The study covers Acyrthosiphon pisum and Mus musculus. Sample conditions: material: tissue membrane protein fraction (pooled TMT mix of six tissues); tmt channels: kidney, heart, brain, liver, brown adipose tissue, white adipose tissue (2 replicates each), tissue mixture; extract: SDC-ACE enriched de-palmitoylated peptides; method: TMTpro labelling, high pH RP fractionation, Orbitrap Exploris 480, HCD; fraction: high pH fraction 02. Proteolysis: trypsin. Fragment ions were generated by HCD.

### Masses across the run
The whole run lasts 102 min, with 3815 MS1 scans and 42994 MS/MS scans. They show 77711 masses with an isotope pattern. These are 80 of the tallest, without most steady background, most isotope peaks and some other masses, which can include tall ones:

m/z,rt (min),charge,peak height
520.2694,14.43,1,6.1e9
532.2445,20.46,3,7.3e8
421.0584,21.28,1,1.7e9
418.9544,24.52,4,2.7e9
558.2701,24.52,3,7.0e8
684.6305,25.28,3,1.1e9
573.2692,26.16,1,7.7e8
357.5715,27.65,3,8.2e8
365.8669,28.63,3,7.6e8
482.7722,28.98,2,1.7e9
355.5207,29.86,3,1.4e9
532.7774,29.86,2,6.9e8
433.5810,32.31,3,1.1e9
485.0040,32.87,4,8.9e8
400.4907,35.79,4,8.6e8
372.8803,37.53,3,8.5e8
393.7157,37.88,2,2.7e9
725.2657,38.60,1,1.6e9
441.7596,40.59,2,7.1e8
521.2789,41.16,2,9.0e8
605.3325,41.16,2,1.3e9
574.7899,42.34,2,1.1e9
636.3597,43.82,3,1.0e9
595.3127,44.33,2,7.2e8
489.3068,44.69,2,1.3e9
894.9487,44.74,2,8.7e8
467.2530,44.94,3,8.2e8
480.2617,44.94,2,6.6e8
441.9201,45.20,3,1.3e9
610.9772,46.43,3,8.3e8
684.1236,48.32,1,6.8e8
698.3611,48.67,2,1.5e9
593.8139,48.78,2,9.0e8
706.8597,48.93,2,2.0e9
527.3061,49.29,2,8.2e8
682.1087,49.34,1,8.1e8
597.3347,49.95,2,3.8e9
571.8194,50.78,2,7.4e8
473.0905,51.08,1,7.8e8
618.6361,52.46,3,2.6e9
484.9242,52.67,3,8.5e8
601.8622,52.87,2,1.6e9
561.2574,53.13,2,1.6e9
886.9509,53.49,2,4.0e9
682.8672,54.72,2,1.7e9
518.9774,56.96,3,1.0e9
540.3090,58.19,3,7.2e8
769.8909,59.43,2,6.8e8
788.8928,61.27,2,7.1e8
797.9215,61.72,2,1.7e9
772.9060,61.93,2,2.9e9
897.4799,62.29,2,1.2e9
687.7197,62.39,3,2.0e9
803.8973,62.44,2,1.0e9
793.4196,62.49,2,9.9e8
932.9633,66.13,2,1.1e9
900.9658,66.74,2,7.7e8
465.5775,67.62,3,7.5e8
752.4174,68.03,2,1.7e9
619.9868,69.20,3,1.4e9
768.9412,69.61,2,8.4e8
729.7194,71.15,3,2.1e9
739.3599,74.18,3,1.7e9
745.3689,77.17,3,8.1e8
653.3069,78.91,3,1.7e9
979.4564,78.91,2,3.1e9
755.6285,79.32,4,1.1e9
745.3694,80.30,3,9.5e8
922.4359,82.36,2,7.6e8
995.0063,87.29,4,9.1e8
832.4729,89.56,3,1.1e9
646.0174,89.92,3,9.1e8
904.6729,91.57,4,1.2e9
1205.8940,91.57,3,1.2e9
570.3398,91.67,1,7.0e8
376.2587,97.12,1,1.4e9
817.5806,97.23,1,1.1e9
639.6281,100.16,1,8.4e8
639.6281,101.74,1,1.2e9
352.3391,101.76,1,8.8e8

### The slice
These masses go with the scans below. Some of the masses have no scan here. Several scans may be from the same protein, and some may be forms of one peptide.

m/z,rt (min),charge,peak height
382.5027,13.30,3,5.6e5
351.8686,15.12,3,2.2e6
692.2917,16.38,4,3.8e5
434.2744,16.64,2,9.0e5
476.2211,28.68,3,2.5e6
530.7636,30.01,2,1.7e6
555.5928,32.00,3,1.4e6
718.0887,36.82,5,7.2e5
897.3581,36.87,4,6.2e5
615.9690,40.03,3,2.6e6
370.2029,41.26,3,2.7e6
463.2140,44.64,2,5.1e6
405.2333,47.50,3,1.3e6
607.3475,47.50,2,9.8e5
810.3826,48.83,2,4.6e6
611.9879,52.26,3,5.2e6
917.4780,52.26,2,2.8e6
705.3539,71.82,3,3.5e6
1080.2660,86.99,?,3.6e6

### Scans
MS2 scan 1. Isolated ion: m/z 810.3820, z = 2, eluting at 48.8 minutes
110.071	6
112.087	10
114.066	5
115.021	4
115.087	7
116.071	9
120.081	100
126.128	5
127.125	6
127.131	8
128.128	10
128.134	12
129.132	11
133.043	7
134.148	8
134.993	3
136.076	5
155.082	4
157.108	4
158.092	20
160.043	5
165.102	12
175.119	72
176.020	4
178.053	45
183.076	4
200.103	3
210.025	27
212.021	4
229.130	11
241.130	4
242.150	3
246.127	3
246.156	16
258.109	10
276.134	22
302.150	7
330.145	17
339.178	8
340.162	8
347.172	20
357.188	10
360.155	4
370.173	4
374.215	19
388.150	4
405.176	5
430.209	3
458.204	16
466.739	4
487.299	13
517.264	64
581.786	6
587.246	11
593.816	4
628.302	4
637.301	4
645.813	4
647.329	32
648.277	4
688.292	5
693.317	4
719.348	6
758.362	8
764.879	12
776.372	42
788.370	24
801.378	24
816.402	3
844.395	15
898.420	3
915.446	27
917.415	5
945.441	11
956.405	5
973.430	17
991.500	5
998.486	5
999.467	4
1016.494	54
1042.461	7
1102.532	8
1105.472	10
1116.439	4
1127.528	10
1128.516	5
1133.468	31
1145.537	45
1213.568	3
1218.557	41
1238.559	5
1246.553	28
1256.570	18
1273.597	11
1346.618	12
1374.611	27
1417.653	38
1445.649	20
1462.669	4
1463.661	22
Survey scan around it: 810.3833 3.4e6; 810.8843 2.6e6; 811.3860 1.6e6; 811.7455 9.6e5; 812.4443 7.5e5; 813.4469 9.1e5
Plausible peptides: {"(-17.03)-QAFQETREC(+57.02)IQAR": 0.99}
Ion assignments:
120.08 → Imm-F
175.12 → y1
517.26 → y8²⁺
1016.49 → y8-NH3
1145.54 → y9-NH3
776.37 → y6
1218.56 → a10
1417.65 → a12
647.33 → y5
1133.47 → b9
1246.55 → b10
915.45 → y7-NH3
1374.61 → b11
801.38 → p-H2O²⁺
276.13 → FQ internal
1445.65 → b12
158.09 → y1-NH3
347.17 → AFQ internal
374.22 → y3
330.15 → b3
973.43 → b8
246.16 → y2
458.20 → b4
844.40 → b7
487.30 → y4
1346.62 → a11
945.44 → a8
587.25 → b5
229.13 → y2-NH3
1273.60 → y10-NH3
112.09 → Imm-R-NH3
1105.47 → a9
258.11 → QE internal
357.19 → y3-NH3
758.36 → y6-H2O
133.04 → Imm-C(cam)
302.15 → a3
719.35 → y11²⁺
581.79 → y9²⁺
688.29 → b6
405.18 → FQE internal
956.41 → b8-NH3
1116.44 → b9-NH3
466.74 → y7²⁺
155.08 → a2
637.30 → y10-NH3²⁺
157.11 → y1-H2O
183.08 → b2
645.81 → y10²⁺
816.40 → a7
242.15 → IQ internal
430.21 → a4
200.10 → QA internal

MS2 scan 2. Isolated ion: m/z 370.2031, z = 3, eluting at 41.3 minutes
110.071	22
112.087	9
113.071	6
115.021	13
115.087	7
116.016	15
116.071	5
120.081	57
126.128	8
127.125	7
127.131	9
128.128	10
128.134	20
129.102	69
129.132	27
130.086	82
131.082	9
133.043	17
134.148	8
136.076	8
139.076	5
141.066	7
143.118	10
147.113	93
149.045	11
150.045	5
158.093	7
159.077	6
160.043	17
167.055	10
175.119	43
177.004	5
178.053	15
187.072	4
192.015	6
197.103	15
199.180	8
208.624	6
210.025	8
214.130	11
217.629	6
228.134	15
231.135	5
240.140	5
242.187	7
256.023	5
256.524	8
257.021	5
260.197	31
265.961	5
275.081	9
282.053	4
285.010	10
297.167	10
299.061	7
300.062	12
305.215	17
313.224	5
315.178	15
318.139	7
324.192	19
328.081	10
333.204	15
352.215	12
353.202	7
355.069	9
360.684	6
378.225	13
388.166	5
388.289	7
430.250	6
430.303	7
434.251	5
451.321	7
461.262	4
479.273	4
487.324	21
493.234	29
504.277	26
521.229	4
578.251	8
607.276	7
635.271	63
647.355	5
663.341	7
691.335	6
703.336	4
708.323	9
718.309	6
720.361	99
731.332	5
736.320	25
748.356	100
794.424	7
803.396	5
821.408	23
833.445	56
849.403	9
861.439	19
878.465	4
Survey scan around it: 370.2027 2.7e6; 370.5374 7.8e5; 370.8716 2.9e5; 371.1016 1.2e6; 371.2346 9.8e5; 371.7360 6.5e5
Plausible peptides: {"TGRFC(+57.02)GGLIK": 0.99}
Ion assignments:
147.11 → y1
130.09 → y1-NH3
129.10 → y1-H2O
120.08 → Imm-F
260.20 → y2
504.28 → y9²⁺
736.32 → b7
821.41 → a8
487.32 → y5
133.04 → Imm-C(cam)
228.13 → GGL internal
315.18 → b3
297.17 → b3-H2O
849.40 → b8
112.09 → Imm-R-NH3
275.08 → C(+57.02)GG internal
131.08 → a2
708.32 → a7
141.07 → b2-H2O
794.42 → y7
430.30 → y4
158.09 → b3²⁺
242.19 → y2-H2O
718.31 → b7-H2O
159.08 → b2
647.36 → y6
388.17 → C(+57.02)GGL internal
521.23 → GRFC(+57.02) internal

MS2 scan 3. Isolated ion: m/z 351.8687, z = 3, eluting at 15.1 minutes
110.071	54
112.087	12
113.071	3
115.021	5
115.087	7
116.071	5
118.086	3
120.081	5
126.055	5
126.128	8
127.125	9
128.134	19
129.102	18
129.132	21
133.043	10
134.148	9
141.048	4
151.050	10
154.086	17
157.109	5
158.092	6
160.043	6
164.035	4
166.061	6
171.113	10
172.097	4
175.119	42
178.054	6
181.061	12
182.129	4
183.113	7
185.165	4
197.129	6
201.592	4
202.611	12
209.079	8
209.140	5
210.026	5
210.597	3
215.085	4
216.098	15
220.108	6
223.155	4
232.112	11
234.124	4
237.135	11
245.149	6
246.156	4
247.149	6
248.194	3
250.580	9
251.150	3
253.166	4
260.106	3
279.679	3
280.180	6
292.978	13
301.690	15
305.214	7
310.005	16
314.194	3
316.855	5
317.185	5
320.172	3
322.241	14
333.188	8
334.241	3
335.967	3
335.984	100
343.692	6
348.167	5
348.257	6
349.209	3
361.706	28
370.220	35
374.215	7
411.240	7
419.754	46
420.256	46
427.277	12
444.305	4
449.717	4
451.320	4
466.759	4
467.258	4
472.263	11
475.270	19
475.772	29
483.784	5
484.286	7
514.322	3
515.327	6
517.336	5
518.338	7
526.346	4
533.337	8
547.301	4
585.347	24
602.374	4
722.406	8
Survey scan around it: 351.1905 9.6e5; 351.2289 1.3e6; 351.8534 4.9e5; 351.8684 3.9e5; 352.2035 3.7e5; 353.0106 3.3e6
Plausible peptides: {"SQVHLRSAR": 0.99}
Ion assignments:
110.07 → Imm-H
420.26 → y7²⁺ isotope
419.75 → y7²⁺
175.12 → y1
370.22 → y6²⁺
361.71 → y6-NH3²⁺
585.35 → y5-NH3
475.27 → y8-NH3²⁺
216.10 → b2
301.69 → y5²⁺
112.09 → Imm-R-NH3
472.26 → y4-NH3
333.19 → y3
722.41 → y6-NH3
411.24 → y7-NH3²⁺
245.15 → y4²⁺
158.09 → y1-NH3
247.15 → y6³⁺
483.78 → y8²⁺
157.11 → y1-H2O
547.30 → b5-H2O
246.16 → y2
602.37 → y5

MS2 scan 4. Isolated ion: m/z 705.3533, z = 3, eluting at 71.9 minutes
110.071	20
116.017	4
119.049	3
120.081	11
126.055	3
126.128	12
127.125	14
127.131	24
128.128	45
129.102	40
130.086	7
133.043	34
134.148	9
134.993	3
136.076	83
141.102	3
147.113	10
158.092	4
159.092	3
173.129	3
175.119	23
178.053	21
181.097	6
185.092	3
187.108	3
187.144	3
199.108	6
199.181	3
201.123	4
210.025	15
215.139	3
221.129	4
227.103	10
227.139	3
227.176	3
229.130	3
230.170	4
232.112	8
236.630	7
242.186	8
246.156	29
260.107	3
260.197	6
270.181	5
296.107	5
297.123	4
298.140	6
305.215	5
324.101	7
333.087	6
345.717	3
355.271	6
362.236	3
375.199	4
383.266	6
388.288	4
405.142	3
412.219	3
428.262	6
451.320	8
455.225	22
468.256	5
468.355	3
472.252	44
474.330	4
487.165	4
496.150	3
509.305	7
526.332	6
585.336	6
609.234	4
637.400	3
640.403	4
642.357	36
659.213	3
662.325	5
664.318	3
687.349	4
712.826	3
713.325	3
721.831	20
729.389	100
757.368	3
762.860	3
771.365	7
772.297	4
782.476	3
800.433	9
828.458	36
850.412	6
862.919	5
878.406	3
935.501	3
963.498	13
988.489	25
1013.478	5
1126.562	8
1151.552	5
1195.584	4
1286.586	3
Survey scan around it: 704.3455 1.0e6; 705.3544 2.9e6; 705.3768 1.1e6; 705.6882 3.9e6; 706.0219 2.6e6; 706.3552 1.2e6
Plausible peptides: {"IKILGDC(+57.02)YYC(+57.02)VSGLPEAR": 0.99}
Ion assignments:
729.39 → y7
136.08 → Imm-Y
472.25 → y4
642.36 → y6
828.46 → y8
133.04 → Imm-C(cam)
246.16 → y2
988.49 → y9
175.12 → y1
455.23 → y4-NH3
963.50 → b8
227.10 → PE internal
800.43 → b7
1126.56 → b9
242.19 → b2
232.11 → C(+57.02)V-CO internal
236.63 → y4²⁺
324.10 → C(+57.02)Y internal
355.27 → b3
333.09 → GDC(+57.02) internal
585.34 → y5
199.11 → PE-CO internal
298.14 → PEA internal
1151.55 → y10
296.11 → C(+57.02)Y-CO internal
158.09 → y1-NH3
375.20 → y3
640.40 → b6
487.17 → C(+57.02)YY internal
260.11 → C(+57.02)V internal
1286.59 → b10
229.13 → y2-NH3
187.11 → VS internal
199.18 → IL-CO internal
227.18 → IL internal
935.50 → a8
468.36 → b4
496.15 → GDC(+57.02)Y internal

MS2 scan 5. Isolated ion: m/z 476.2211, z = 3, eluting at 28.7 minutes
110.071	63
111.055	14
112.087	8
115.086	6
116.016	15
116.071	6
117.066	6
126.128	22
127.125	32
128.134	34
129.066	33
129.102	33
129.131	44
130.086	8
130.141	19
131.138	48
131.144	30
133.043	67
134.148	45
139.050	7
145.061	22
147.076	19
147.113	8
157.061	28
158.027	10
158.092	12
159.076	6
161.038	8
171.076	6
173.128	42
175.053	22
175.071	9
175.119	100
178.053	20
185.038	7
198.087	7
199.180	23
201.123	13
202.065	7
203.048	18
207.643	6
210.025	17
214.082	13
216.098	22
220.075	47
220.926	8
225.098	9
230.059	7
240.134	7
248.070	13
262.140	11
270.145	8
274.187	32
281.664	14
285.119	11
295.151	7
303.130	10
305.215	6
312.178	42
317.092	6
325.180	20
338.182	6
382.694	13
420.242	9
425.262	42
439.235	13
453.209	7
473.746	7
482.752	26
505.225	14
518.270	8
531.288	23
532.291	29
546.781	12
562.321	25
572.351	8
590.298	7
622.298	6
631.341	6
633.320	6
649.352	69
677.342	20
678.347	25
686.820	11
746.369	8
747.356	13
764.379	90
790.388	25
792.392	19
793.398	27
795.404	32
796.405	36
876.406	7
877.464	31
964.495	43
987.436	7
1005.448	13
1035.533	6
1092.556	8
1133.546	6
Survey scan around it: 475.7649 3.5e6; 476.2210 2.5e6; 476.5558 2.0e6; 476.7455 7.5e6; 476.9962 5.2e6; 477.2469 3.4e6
Plausible peptides: {"C(+57.02)SSGASLDSHLHR": 0.99}
Ion assignments:
175.12 → y1
764.38 → y6
649.35 → y5
133.04 → a1
110.07 → Imm-H
220.08 → a2
964.50 → y8
173.13 → SL-CO internal
312.18 → y2
425.26 → y3
129.07 → GA internal
877.46 → y7
157.06 → SS-H2O internal
482.75 → y8²⁺
562.32 → y4
216.10 → SGA internal
145.06 → SG internal
325.18 → y5²⁺
147.08 → SS-CO internal
281.66 → y4²⁺
439.24 → y7²⁺
747.36 → y6-NH3
201.12 → SL internal
382.69 → y6²⁺
248.07 → b2
546.78 → y10²⁺
158.09 → y1-NH3
303.13 → SSGA internal
225.10 → SH internal
175.07 → SS internal
518.27 → y9²⁺
112.09 → Imm-R-NH3
746.37 → y6-H2O
1092.56 → y10
230.06 → b2-H2O
590.30 → y11²⁺
198.09 → SGA-H2O internal
473.75 → y8-H2O²⁺
453.21 → LDSH internal
295.15 → y2-NH3
338.18 → SHL internal
159.08 → AS internal
117.07 → SG-CO internal
631.34 → y5-H2O
1035.53 → y9
317.09 → b3-H2O
Looks chimeric with: IISSIEQKEENKGGEDK, 4+, precursor 476.75. Ions: y1 147.11, y2 262.14, y5 505.23, y6 633.32, y8 876.41, y9 1005.45, y10 1133.55

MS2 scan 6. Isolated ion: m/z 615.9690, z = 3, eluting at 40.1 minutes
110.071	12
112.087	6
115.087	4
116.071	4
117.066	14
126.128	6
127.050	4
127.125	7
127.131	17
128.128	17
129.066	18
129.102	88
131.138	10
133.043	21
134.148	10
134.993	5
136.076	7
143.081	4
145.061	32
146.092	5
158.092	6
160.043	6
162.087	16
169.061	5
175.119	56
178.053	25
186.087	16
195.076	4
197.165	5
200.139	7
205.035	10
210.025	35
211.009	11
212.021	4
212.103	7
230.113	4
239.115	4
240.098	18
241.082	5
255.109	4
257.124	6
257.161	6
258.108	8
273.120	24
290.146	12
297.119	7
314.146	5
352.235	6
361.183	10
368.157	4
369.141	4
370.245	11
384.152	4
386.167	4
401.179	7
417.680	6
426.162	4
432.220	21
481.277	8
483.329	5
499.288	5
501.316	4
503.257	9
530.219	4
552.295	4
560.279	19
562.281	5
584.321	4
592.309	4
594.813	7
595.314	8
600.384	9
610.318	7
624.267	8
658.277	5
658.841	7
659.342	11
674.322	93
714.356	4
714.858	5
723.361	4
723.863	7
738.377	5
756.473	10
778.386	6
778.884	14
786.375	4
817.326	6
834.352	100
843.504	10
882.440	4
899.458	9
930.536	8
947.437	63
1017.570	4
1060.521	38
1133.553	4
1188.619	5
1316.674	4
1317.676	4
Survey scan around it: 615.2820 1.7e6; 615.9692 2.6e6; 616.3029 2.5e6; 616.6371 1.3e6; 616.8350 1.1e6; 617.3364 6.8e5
Plausible peptides: {"SGQQEGAKLLC(+57.02)GGGAAADR": 0.99}
Ion assignments:
834.35 → y9
674.32 → y8
947.44 → y10
175.12 → y1
1060.52 → y11
145.06 → b2
273.12 → b3
133.04 → Imm-C(cam)
432.22 → y4
560.28 → y6
240.10 → QE-H2O internal
129.07 → GA internal
186.09 → GQ internal
778.88 → b17²⁺
117.07 → a2
290.15 → y2
370.25 → GAKL internal
361.18 → y3
899.46 → b9
503.26 → y5
258.11 → QE internal
595.31 → y12²⁺ isotope
401.18 → b4
658.84 → y14²⁺
723.86 → y15²⁺ isotope
594.81 → y12²⁺
200.14 → AK internal
417.68 → y9²⁺
778.39 → y16-H2O²⁺
257.16 → GAK internal
158.09 → y1-NH3
257.12 → QQ internal
817.33 → y9-NH3
112.09 → Imm-R-NH3
314.15 → GQQ internal
1188.62 → y12
658.28 → b7
714.86 → y15-H2O²⁺ isotope
530.22 → b5
368.16 → QQE-H2O internal
723.36 → y15²⁺
786.38 → b8
230.11 → QE-CO internal
143.08 → AA internal
384.15 → b4-NH3
1317.68 → y14 isotope
127.05 → b2-H2O
255.11 → b3-H2O
386.17 → QQE internal
714.36 → y15-H2O²⁺
1316.67 → y14
115.09 → AA-CO internal

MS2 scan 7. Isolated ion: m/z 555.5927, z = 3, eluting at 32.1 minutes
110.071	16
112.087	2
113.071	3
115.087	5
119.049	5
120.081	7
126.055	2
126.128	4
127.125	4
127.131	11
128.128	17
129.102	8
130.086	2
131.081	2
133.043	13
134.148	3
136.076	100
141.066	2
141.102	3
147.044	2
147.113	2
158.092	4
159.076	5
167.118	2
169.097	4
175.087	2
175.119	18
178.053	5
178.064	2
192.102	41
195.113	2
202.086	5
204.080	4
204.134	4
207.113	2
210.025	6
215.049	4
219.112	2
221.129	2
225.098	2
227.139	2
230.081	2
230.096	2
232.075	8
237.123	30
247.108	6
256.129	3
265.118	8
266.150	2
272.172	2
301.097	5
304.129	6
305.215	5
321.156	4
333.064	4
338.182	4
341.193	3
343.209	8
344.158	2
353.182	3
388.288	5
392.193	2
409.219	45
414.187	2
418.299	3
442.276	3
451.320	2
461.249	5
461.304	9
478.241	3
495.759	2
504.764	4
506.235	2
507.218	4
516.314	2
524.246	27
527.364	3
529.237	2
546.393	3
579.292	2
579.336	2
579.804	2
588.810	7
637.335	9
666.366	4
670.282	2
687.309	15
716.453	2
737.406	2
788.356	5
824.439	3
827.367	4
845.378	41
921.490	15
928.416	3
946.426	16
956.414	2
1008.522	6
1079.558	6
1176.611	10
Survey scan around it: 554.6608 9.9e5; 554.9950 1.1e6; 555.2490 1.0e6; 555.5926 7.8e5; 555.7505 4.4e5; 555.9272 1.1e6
Plausible peptides: {"AC(+57.02)C(+57.02)PPASPSASHVPAR": 0.99}
Ion assignments:
175.12 → y1
110.07 → Imm-H
921.49 → y9
133.04 → Imm-C(cam)
1176.61 → y12
637.34 → y13²⁺
232.08 → b2
343.21 → y3
588.81 → y12²⁺
1079.56 → y11
1008.52 → y10
461.25 → y9²⁺
788.36 → y15-H2O²⁺
158.09 → y1-NH3
504.76 → y10²⁺
666.37 → y6
204.08 → a2
824.44 → y8
442.28 → y4
737.41 → y7
112.09 → Imm-R-NH3
579.34 → y5
495.76 → y10-H2O²⁺
579.80 → y12-H2O²⁺

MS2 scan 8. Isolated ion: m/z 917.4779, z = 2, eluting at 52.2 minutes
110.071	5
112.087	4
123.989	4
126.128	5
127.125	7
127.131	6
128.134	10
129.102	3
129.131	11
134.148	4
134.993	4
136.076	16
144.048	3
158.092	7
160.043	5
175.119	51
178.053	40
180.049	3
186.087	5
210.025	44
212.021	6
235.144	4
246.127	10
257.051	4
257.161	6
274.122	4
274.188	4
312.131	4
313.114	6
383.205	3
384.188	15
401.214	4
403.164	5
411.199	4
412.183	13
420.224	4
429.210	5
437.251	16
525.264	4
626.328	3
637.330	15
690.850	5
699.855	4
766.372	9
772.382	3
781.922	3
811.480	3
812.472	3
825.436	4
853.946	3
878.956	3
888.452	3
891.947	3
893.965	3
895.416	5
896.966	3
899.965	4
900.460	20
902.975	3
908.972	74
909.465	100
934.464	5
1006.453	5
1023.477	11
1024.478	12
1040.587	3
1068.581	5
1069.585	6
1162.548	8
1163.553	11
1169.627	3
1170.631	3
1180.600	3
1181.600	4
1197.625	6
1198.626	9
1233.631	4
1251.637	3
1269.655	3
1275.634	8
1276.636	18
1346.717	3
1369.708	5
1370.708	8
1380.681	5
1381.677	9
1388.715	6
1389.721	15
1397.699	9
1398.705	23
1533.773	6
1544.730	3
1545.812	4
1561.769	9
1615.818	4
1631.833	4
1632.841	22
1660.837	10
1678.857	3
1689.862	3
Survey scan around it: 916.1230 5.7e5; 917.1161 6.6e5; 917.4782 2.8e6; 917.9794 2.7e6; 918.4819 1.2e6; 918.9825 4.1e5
Plausible peptides: {"QGSGVILRQEEAEYVR": 0.99}
Ion assignments:
908.97 → p-NH3²⁺
175.12 → y1
136.08 → Imm-Y
437.25 → y3
637.33 → y5
412.18 → b5-NH3
1024.48 → y8 isotope
1163.55 → y9-NH3 isotope
1023.48 → y8
766.37 → y6
1381.68 → b13-NH3 isotope
1397.70 → b13
1275.63 → y10-NH3
1162.55 → y9-NH3
158.09 → a2
313.11 → b4-NH3
1069.59 → b10 isotope
257.16 → y2-NH3
1388.72 → y11-NH3
1197.63 → b11
895.42 → y7
1380.68 → b13-NH3
1068.58 → b10
186.09 → b2
1369.71 → a13
429.21 → b5
1006.45 → y8-NH3
1181.60 → b11-NH3 isotope
411.20 → b5-H2O
401.21 → a5
420.22 → y3-NH3
274.19 → y2
1631.83 → y14-NH3
312.13 → b4-H2O
112.09 → Imm-R-NH3
525.26 → b6-NH3
1170.63 → a11 isotope
1251.64 → b12-NH3
1180.60 → b11-NH3
811.48 → b8
1169.63 → a11
1040.59 → a10

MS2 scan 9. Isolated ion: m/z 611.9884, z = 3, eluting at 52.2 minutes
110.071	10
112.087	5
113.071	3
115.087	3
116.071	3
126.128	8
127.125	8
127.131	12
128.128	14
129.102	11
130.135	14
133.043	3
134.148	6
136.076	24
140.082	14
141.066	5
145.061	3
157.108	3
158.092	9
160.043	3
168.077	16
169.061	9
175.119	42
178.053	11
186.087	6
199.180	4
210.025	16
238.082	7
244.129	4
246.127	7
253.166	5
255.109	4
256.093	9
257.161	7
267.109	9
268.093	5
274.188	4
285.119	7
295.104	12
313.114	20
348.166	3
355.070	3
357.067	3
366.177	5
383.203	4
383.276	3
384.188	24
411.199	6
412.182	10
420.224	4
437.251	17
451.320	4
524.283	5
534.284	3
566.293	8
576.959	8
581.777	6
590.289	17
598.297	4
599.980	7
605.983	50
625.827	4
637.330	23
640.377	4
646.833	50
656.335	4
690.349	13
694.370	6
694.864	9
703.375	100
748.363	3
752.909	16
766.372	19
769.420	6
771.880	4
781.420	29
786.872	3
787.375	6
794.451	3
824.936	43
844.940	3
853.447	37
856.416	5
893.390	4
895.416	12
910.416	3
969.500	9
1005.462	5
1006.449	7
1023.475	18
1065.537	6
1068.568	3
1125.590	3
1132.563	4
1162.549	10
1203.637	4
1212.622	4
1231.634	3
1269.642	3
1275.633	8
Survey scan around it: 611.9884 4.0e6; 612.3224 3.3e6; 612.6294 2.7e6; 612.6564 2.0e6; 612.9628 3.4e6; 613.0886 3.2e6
The same neutral mass as scan 8, in a different charge state and at about the same time. Shared peaks include scan 8's b2, y1, y2, y3, y5, y6, y7 and y8.
Plausible peptides: {"QGSGVILRQEEAEYVR": 0.99}
Ion assignments:
703.38 → y11²⁺
605.98 → p-H2O³⁺
646.83 → y10²⁺
824.94 → y14²⁺
175.12 → y1
853.45 → y15²⁺
781.42 → y13²⁺
136.08 → Imm-Y
637.33 → y5
313.11 → b4-NH3
766.37 → y6
1023.48 → y8
437.25 → y3
590.29 → y9²⁺
168.08 → b2-H2O
752.91 → y12²⁺
690.35 → b13-H2O²⁺
895.42 → y7
412.18 → b5-NH3
1162.55 → y9-NH3
694.86 → y11-NH3²⁺
256.09 → b3-NH3
158.09 → a2
169.06 → b2-NH3
566.29 → y4
1275.63 → y10-NH3
1006.45 → y8-NH3
257.16 → y2-NH3
694.37 → y11-H2O²⁺
411.20 → b5-H2O
186.09 → b2
581.78 → y9-NH3²⁺
1005.46 → y8-H2O
524.28 → b6-H2O
112.09 → Imm-R-NH3
244.13 → SGV internal
420.22 → y3-NH3
625.83 → b12-H2O²⁺
771.88 → b14-H2O²⁺
255.11 → b3-H2O
274.19 → y2
748.36 → y6-H2O
383.28 → ILR internal
145.06 → GS internal
844.94 → y15-NH3²⁺
157.11 → y1-H2O
794.45 → b8-NH3

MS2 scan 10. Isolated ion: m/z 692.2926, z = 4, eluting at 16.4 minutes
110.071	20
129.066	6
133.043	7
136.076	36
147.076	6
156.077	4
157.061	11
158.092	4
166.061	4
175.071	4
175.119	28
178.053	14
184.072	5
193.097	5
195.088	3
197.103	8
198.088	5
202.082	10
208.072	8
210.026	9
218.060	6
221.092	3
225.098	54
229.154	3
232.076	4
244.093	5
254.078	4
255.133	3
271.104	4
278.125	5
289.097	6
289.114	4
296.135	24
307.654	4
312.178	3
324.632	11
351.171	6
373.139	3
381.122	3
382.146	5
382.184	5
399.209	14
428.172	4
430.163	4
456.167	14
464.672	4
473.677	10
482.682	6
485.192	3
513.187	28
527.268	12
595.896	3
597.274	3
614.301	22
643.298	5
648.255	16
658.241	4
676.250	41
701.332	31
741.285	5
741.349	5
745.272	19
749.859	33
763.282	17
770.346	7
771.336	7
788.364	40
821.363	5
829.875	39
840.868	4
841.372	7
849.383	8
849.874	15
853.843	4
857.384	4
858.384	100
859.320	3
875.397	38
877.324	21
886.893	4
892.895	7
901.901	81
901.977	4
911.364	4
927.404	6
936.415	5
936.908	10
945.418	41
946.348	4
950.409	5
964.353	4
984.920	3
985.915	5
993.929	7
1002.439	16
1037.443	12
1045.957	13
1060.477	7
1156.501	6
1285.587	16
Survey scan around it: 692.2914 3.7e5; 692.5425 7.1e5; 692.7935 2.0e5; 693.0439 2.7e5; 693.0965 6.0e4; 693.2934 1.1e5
Plausible peptides: unassigned

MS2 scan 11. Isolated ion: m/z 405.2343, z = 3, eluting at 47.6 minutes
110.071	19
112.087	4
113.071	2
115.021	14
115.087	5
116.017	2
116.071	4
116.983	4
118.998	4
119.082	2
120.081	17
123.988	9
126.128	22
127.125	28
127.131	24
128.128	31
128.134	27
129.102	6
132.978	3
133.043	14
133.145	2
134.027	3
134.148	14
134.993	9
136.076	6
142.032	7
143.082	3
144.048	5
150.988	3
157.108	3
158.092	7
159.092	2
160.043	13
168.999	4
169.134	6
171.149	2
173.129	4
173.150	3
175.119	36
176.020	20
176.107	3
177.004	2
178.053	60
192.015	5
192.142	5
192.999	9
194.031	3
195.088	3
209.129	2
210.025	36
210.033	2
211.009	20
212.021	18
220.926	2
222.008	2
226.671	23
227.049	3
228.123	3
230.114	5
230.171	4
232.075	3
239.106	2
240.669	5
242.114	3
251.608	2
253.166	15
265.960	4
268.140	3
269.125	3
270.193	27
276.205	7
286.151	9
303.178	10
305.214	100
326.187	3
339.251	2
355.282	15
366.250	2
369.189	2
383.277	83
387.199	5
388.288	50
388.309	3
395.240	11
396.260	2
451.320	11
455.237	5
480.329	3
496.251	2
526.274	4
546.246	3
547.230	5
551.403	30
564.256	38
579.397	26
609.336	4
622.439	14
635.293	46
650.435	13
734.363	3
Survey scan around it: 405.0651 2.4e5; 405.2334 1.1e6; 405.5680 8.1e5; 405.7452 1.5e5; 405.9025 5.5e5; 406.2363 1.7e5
Plausible peptides: {"LRLPVAC(+57.02)TQR": 0.99}
Ion assignments:
383.28 → b3
635.29 → y5
564.26 → y4
175.12 → y1
551.40 → a5
270.19 → b2
579.40 → b5
253.17 → b2-NH3
355.28 → a3
133.04 → Imm-C(cam)
622.44 → a6
650.44 → b6
303.18 → y2
286.15 → y2-NH3
158.09 → y1-NH3
192.14 → b3²⁺
547.23 → y4-NH3
387.20 → y3-NH3
240.67 → b4²⁺
112.09 → Imm-R-NH3
734.36 → y6
546.25 → y4-H2O
157.11 → y1-H2O
480.33 → b4
366.25 → b3-NH3

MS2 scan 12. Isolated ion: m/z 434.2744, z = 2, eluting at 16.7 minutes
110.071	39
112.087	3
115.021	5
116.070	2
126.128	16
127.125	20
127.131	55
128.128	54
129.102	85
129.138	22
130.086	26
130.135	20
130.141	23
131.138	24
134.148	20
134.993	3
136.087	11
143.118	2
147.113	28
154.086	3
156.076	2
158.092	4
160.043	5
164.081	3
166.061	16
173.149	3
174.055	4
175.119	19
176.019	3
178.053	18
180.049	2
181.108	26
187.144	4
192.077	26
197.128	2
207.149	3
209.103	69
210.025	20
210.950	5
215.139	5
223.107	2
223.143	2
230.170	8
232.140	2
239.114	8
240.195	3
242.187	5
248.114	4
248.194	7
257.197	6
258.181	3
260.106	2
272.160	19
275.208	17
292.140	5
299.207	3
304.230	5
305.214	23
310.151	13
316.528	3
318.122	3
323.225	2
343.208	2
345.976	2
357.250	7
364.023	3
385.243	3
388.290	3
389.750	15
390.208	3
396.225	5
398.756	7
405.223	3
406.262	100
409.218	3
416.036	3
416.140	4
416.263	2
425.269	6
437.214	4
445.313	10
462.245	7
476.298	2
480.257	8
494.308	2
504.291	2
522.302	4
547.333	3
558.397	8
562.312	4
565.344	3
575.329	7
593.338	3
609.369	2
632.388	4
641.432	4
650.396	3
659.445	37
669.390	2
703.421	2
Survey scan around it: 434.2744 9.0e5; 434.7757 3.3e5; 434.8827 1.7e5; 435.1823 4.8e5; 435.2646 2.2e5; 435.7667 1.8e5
Plausible peptides: {"LTAGHLKK": 0.30}
Ion assignments:
129.10 → y1-H2O
110.07 → Imm-H
147.11 → y1
130.09 → y1-NH3
275.21 → y2
480.26 → b5
575.33 → b6-H2O
462.25 → b5-H2O
425.27 → p-H2O²⁺
257.20 → y2-H2O
215.14 → b2
187.14 → a2
593.34 → b6
258.18 → a3
565.34 → y5-NH3
388.29 → y3
703.42 → b7-H2O
197.13 → b2-H2O

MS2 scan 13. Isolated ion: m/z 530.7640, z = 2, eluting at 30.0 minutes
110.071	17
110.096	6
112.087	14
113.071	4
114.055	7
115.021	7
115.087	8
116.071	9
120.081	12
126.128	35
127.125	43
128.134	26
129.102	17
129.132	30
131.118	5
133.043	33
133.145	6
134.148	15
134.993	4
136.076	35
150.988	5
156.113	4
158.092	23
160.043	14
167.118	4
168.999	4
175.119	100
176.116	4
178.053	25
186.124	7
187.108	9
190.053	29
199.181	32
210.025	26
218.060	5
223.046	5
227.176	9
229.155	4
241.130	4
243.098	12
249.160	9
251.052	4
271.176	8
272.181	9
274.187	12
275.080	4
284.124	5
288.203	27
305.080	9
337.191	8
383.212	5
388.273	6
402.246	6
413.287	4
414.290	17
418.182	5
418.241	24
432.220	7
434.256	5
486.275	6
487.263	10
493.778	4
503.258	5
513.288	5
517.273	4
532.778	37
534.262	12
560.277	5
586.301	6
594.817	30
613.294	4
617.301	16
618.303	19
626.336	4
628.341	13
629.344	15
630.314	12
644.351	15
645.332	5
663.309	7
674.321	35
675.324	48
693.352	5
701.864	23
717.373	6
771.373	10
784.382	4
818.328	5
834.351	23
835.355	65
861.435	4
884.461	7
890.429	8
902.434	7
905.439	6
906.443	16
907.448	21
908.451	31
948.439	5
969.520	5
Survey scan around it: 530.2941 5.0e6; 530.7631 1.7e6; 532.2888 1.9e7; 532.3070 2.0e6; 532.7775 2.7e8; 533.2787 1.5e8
Compared with scan 6, the neutral mass is about 785.37 Da lighter. Shared peaks include that scan's y1, y4, y5, y6, y8 and y9.
Plausible peptides: {"LLC(+57.02)GGGAAADR": 0.99}
Ion assignments:
175.12 → y1
674.32 → y8
133.04 → Imm-C(cam)
199.18 → a2
834.35 → y9
158.09 → y1-NH3
617.30 → y7
112.09 → Imm-R-NH3
227.18 → b2
432.22 → y4
560.28 → y6
503.26 → y5

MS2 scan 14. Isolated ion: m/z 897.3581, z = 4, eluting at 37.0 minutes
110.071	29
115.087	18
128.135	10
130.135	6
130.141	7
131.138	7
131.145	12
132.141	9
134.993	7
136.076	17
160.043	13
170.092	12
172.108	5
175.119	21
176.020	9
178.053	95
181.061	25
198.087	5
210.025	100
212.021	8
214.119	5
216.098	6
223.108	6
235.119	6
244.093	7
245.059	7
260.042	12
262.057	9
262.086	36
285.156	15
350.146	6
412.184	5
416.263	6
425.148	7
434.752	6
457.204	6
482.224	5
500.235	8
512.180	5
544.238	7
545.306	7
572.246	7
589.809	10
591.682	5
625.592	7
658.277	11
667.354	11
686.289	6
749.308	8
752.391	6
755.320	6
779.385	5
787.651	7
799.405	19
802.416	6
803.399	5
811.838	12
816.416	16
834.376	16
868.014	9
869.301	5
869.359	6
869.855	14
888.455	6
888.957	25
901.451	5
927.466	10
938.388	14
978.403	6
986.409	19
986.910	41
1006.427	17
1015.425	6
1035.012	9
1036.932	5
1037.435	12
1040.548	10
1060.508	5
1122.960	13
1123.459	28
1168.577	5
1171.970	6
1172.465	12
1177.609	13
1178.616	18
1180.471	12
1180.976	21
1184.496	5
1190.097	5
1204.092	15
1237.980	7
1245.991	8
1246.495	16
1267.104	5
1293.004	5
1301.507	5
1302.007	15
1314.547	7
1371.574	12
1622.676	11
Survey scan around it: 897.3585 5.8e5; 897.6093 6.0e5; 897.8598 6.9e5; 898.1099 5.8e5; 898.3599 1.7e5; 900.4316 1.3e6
Plausible peptides: {"NM(+15.99)YSGGENVQMN(+0.98)GDTPHDGGHGGGGHGDC(+57.02)EELQR": 0.90}
Ion assignments:
986.91 → y19²⁺ isotope
262.09 → b2
110.07 → Imm-H
1123.46 → y22²⁺ isotope
175.12 → y1
1180.98 → y23²⁺ isotope
986.41 → y19²⁺
136.08 → Imm-Y
1006.43 → y8
834.38 → y6
1246.50 → y24²⁺ isotope
1302.01 → y25-NH3²⁺ isotope
1122.96 → y22²⁺
811.84 → y16²⁺
1037.44 → y20²⁺ isotope
1180.47 → y23²⁺
1172.47 → y23-NH3²⁺ isotope
1371.57 → y13
1622.68 → y16
1245.99 → y24²⁺
500.24 → EELQ internal
625.59 → y18³⁺
572.25 → y9²⁺
425.15 → b3
545.31 → y4
245.06 → b2-NH3
1314.55 → y12
244.09 → GGE internal
686.29 → y13²⁺
416.26 → y3
350.15 → PHD internal
1171.97 → y23-NH3²⁺
869.36 → y17²⁺
1301.51 → y25-NH3²⁺
198.09 → b2-CH4SO
1036.93 → y20²⁺
869.30 → b8
512.18 → b4

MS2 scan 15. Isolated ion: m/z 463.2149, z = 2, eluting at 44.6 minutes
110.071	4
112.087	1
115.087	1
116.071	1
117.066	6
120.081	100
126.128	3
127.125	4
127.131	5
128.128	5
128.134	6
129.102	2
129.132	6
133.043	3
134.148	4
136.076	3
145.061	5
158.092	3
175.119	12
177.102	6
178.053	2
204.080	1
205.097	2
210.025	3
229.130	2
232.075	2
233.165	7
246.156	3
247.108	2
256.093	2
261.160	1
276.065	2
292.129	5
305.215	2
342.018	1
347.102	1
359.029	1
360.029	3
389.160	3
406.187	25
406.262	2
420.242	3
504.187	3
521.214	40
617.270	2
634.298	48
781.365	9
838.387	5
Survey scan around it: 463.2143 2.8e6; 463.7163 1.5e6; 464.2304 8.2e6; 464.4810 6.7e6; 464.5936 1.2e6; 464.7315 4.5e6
Plausible peptides: {"SGFLDC(+57.02)AR": 0.99}
Ion assignments:
120.08 → Imm-F
634.30 → y5
521.21 → y4
406.19 → y3
175.12 → y1
781.37 → y6
233.17 → FL-CO internal
117.07 → a2
177.10 → GF-CO internal
145.06 → b2
838.39 → y7
292.13 → b3
504.19 → y4-NH3
158.09 → y1-NH3
133.04 → Imm-C(cam)
389.16 → y3-NH3
246.16 → y2
617.27 → y5-NH3
229.13 → y2-NH3
276.07 → DC(+57.02) internal
205.10 → GF internal
232.08 → C(+57.02)A internal
112.09 → Imm-R-NH3
204.08 → C(+57.02)A-CO internal
347.10 → DC(+57.02)A internal
261.16 → FL internal

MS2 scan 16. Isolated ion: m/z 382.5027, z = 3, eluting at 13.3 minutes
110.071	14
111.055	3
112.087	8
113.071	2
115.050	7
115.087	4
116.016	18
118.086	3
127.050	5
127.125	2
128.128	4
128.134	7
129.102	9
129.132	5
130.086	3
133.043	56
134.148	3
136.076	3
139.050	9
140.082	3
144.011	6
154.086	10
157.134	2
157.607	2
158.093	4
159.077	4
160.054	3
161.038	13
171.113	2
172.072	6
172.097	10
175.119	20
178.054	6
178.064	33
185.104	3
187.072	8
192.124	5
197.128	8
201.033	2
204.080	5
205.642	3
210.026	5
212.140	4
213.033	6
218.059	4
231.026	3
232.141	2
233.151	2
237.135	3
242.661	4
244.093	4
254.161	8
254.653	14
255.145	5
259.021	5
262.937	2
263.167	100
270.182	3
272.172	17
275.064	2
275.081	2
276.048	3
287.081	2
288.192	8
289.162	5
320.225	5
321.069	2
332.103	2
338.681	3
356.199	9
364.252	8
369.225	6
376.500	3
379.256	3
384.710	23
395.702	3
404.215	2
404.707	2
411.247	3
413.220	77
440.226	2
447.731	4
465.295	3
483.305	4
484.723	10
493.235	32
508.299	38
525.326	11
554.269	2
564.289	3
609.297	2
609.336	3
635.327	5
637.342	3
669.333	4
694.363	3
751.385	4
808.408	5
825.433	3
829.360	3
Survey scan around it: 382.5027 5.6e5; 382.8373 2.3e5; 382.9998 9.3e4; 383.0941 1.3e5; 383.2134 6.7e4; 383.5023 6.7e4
Plausible peptides: {"C(+57.02)C(+57.02)GGGEPRPR": 0.99}
Ion assignments:
263.17 → y4²⁺
413.22 → y8²⁺
133.04 → a1
508.30 → y4-NH3
493.24 → y9²⁺
384.71 → y7²⁺
175.12 → y1
272.17 → y2
254.65 → y4-NH3²⁺
525.33 → y4
484.72 → y9-NH3²⁺
356.20 → y6²⁺
112.09 → Imm-R-NH3
254.16 → y2-H2O
187.07 → GE internal
115.05 → GG internal
172.07 → GGG internal
255.15 → y2-NH3
808.41 → y8-NH3
244.09 → GGE internal
751.39 → y7-NH3
218.06 → C(+57.02)G internal
158.09 → y1-NH3
159.08 → GE-CO internal
411.25 → y3-NH3
637.34 → y5-NH3
825.43 → y8
694.36 → y6-NH3
376.50 → p-H2O³⁺
404.22 → y8-H2O²⁺
332.10 → C(+57.02)GGG internal
440.23 → GEPR internal
275.08 → C(+57.02)GG internal
404.71 → y8-NH3²⁺
321.07 → b2

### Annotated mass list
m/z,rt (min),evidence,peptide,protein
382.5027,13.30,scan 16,C(+57.02)C(+57.02)GGGEPRPR,Atp9a
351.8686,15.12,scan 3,SQVHLRSAR,Adck1
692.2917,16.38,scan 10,no label,-
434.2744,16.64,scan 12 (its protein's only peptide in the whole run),LTAGHLKK (only a guess),"C2H2-type domain-containing protein (A0A8R1W1T9), if the peptide is right (rests on one peptide)"
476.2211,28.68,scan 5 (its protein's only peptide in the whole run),C(+57.02)SSGASLDSHLHR,Sgsm1 (rests on one peptide)
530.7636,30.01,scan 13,LLC(+57.02)GGGAAADR,Aldh2
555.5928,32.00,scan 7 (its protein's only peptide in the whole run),AC(+57.02)C(+57.02)PPASPSASHVPAR,Adgra2 (rests on one peptide)
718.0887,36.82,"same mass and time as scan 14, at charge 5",NM(+15.99)YSGGENVQMN(+0.98)GDTPHDGGHGGGGHGDC(+57.02)EELQR,Slc4a4
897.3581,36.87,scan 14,NM(+15.99)YSGGENVQMN(+0.98)GDTPHDGGHGGGGHGDC(+57.02)EELQR,Slc4a4
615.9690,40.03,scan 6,SGQQEGAKLLC(+57.02)GGGAAADR,Aldh2
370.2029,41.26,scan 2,TGRFC(+57.02)GGLIK,Slc4a4
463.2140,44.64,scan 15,SGFLDC(+57.02)AR,Slc25a22
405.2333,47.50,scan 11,LRLPVAC(+57.02)TQR,Atp9a
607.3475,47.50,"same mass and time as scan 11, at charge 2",LRLPVAC(+57.02)TQR,Atp9a
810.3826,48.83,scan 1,(-17.03)-QAFQETREC(+57.02)IQAR,Adcy5
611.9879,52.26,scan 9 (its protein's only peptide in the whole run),QGSGVILRQEEAEYVR,Crk (rests on one peptide)
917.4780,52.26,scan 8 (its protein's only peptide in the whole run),QGSGVILRQEEAEYVR,Crk (rests on one peptide)
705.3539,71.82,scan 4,IKILGDC(+57.02)YYC(+57.02)VSGLPEAR,Adcy5 (or a close relative)
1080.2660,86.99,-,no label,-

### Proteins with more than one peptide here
- Scans 1 and 4: 2 peptides of Adenylate cyclase type 5 (Adcy5, P84309). These scans cover residues 407-419 and 514-531 of its 1262 residues. 1 of the peptides could also come from a close relative.
- Scans 2 and 14: 2 peptides of Electrogenic sodium bicarbonate cotransporter 1 (Slc4a4, O88343). These scans cover residues 405-448 of its 1079 residues.
- Scans 6 and 13: 2 peptides of Aldehyde dehydrogenase, mitochondrial (Aldh2, P47738). These scans cover residues 378-396 of its 519 residues.
- Scans 11 and 16: 2 peptides of Probable phospholipid-transporting ATPase IIA (Atp9a, O70228). These scans cover residues 30-39 and 200-209 of its 1047 residues.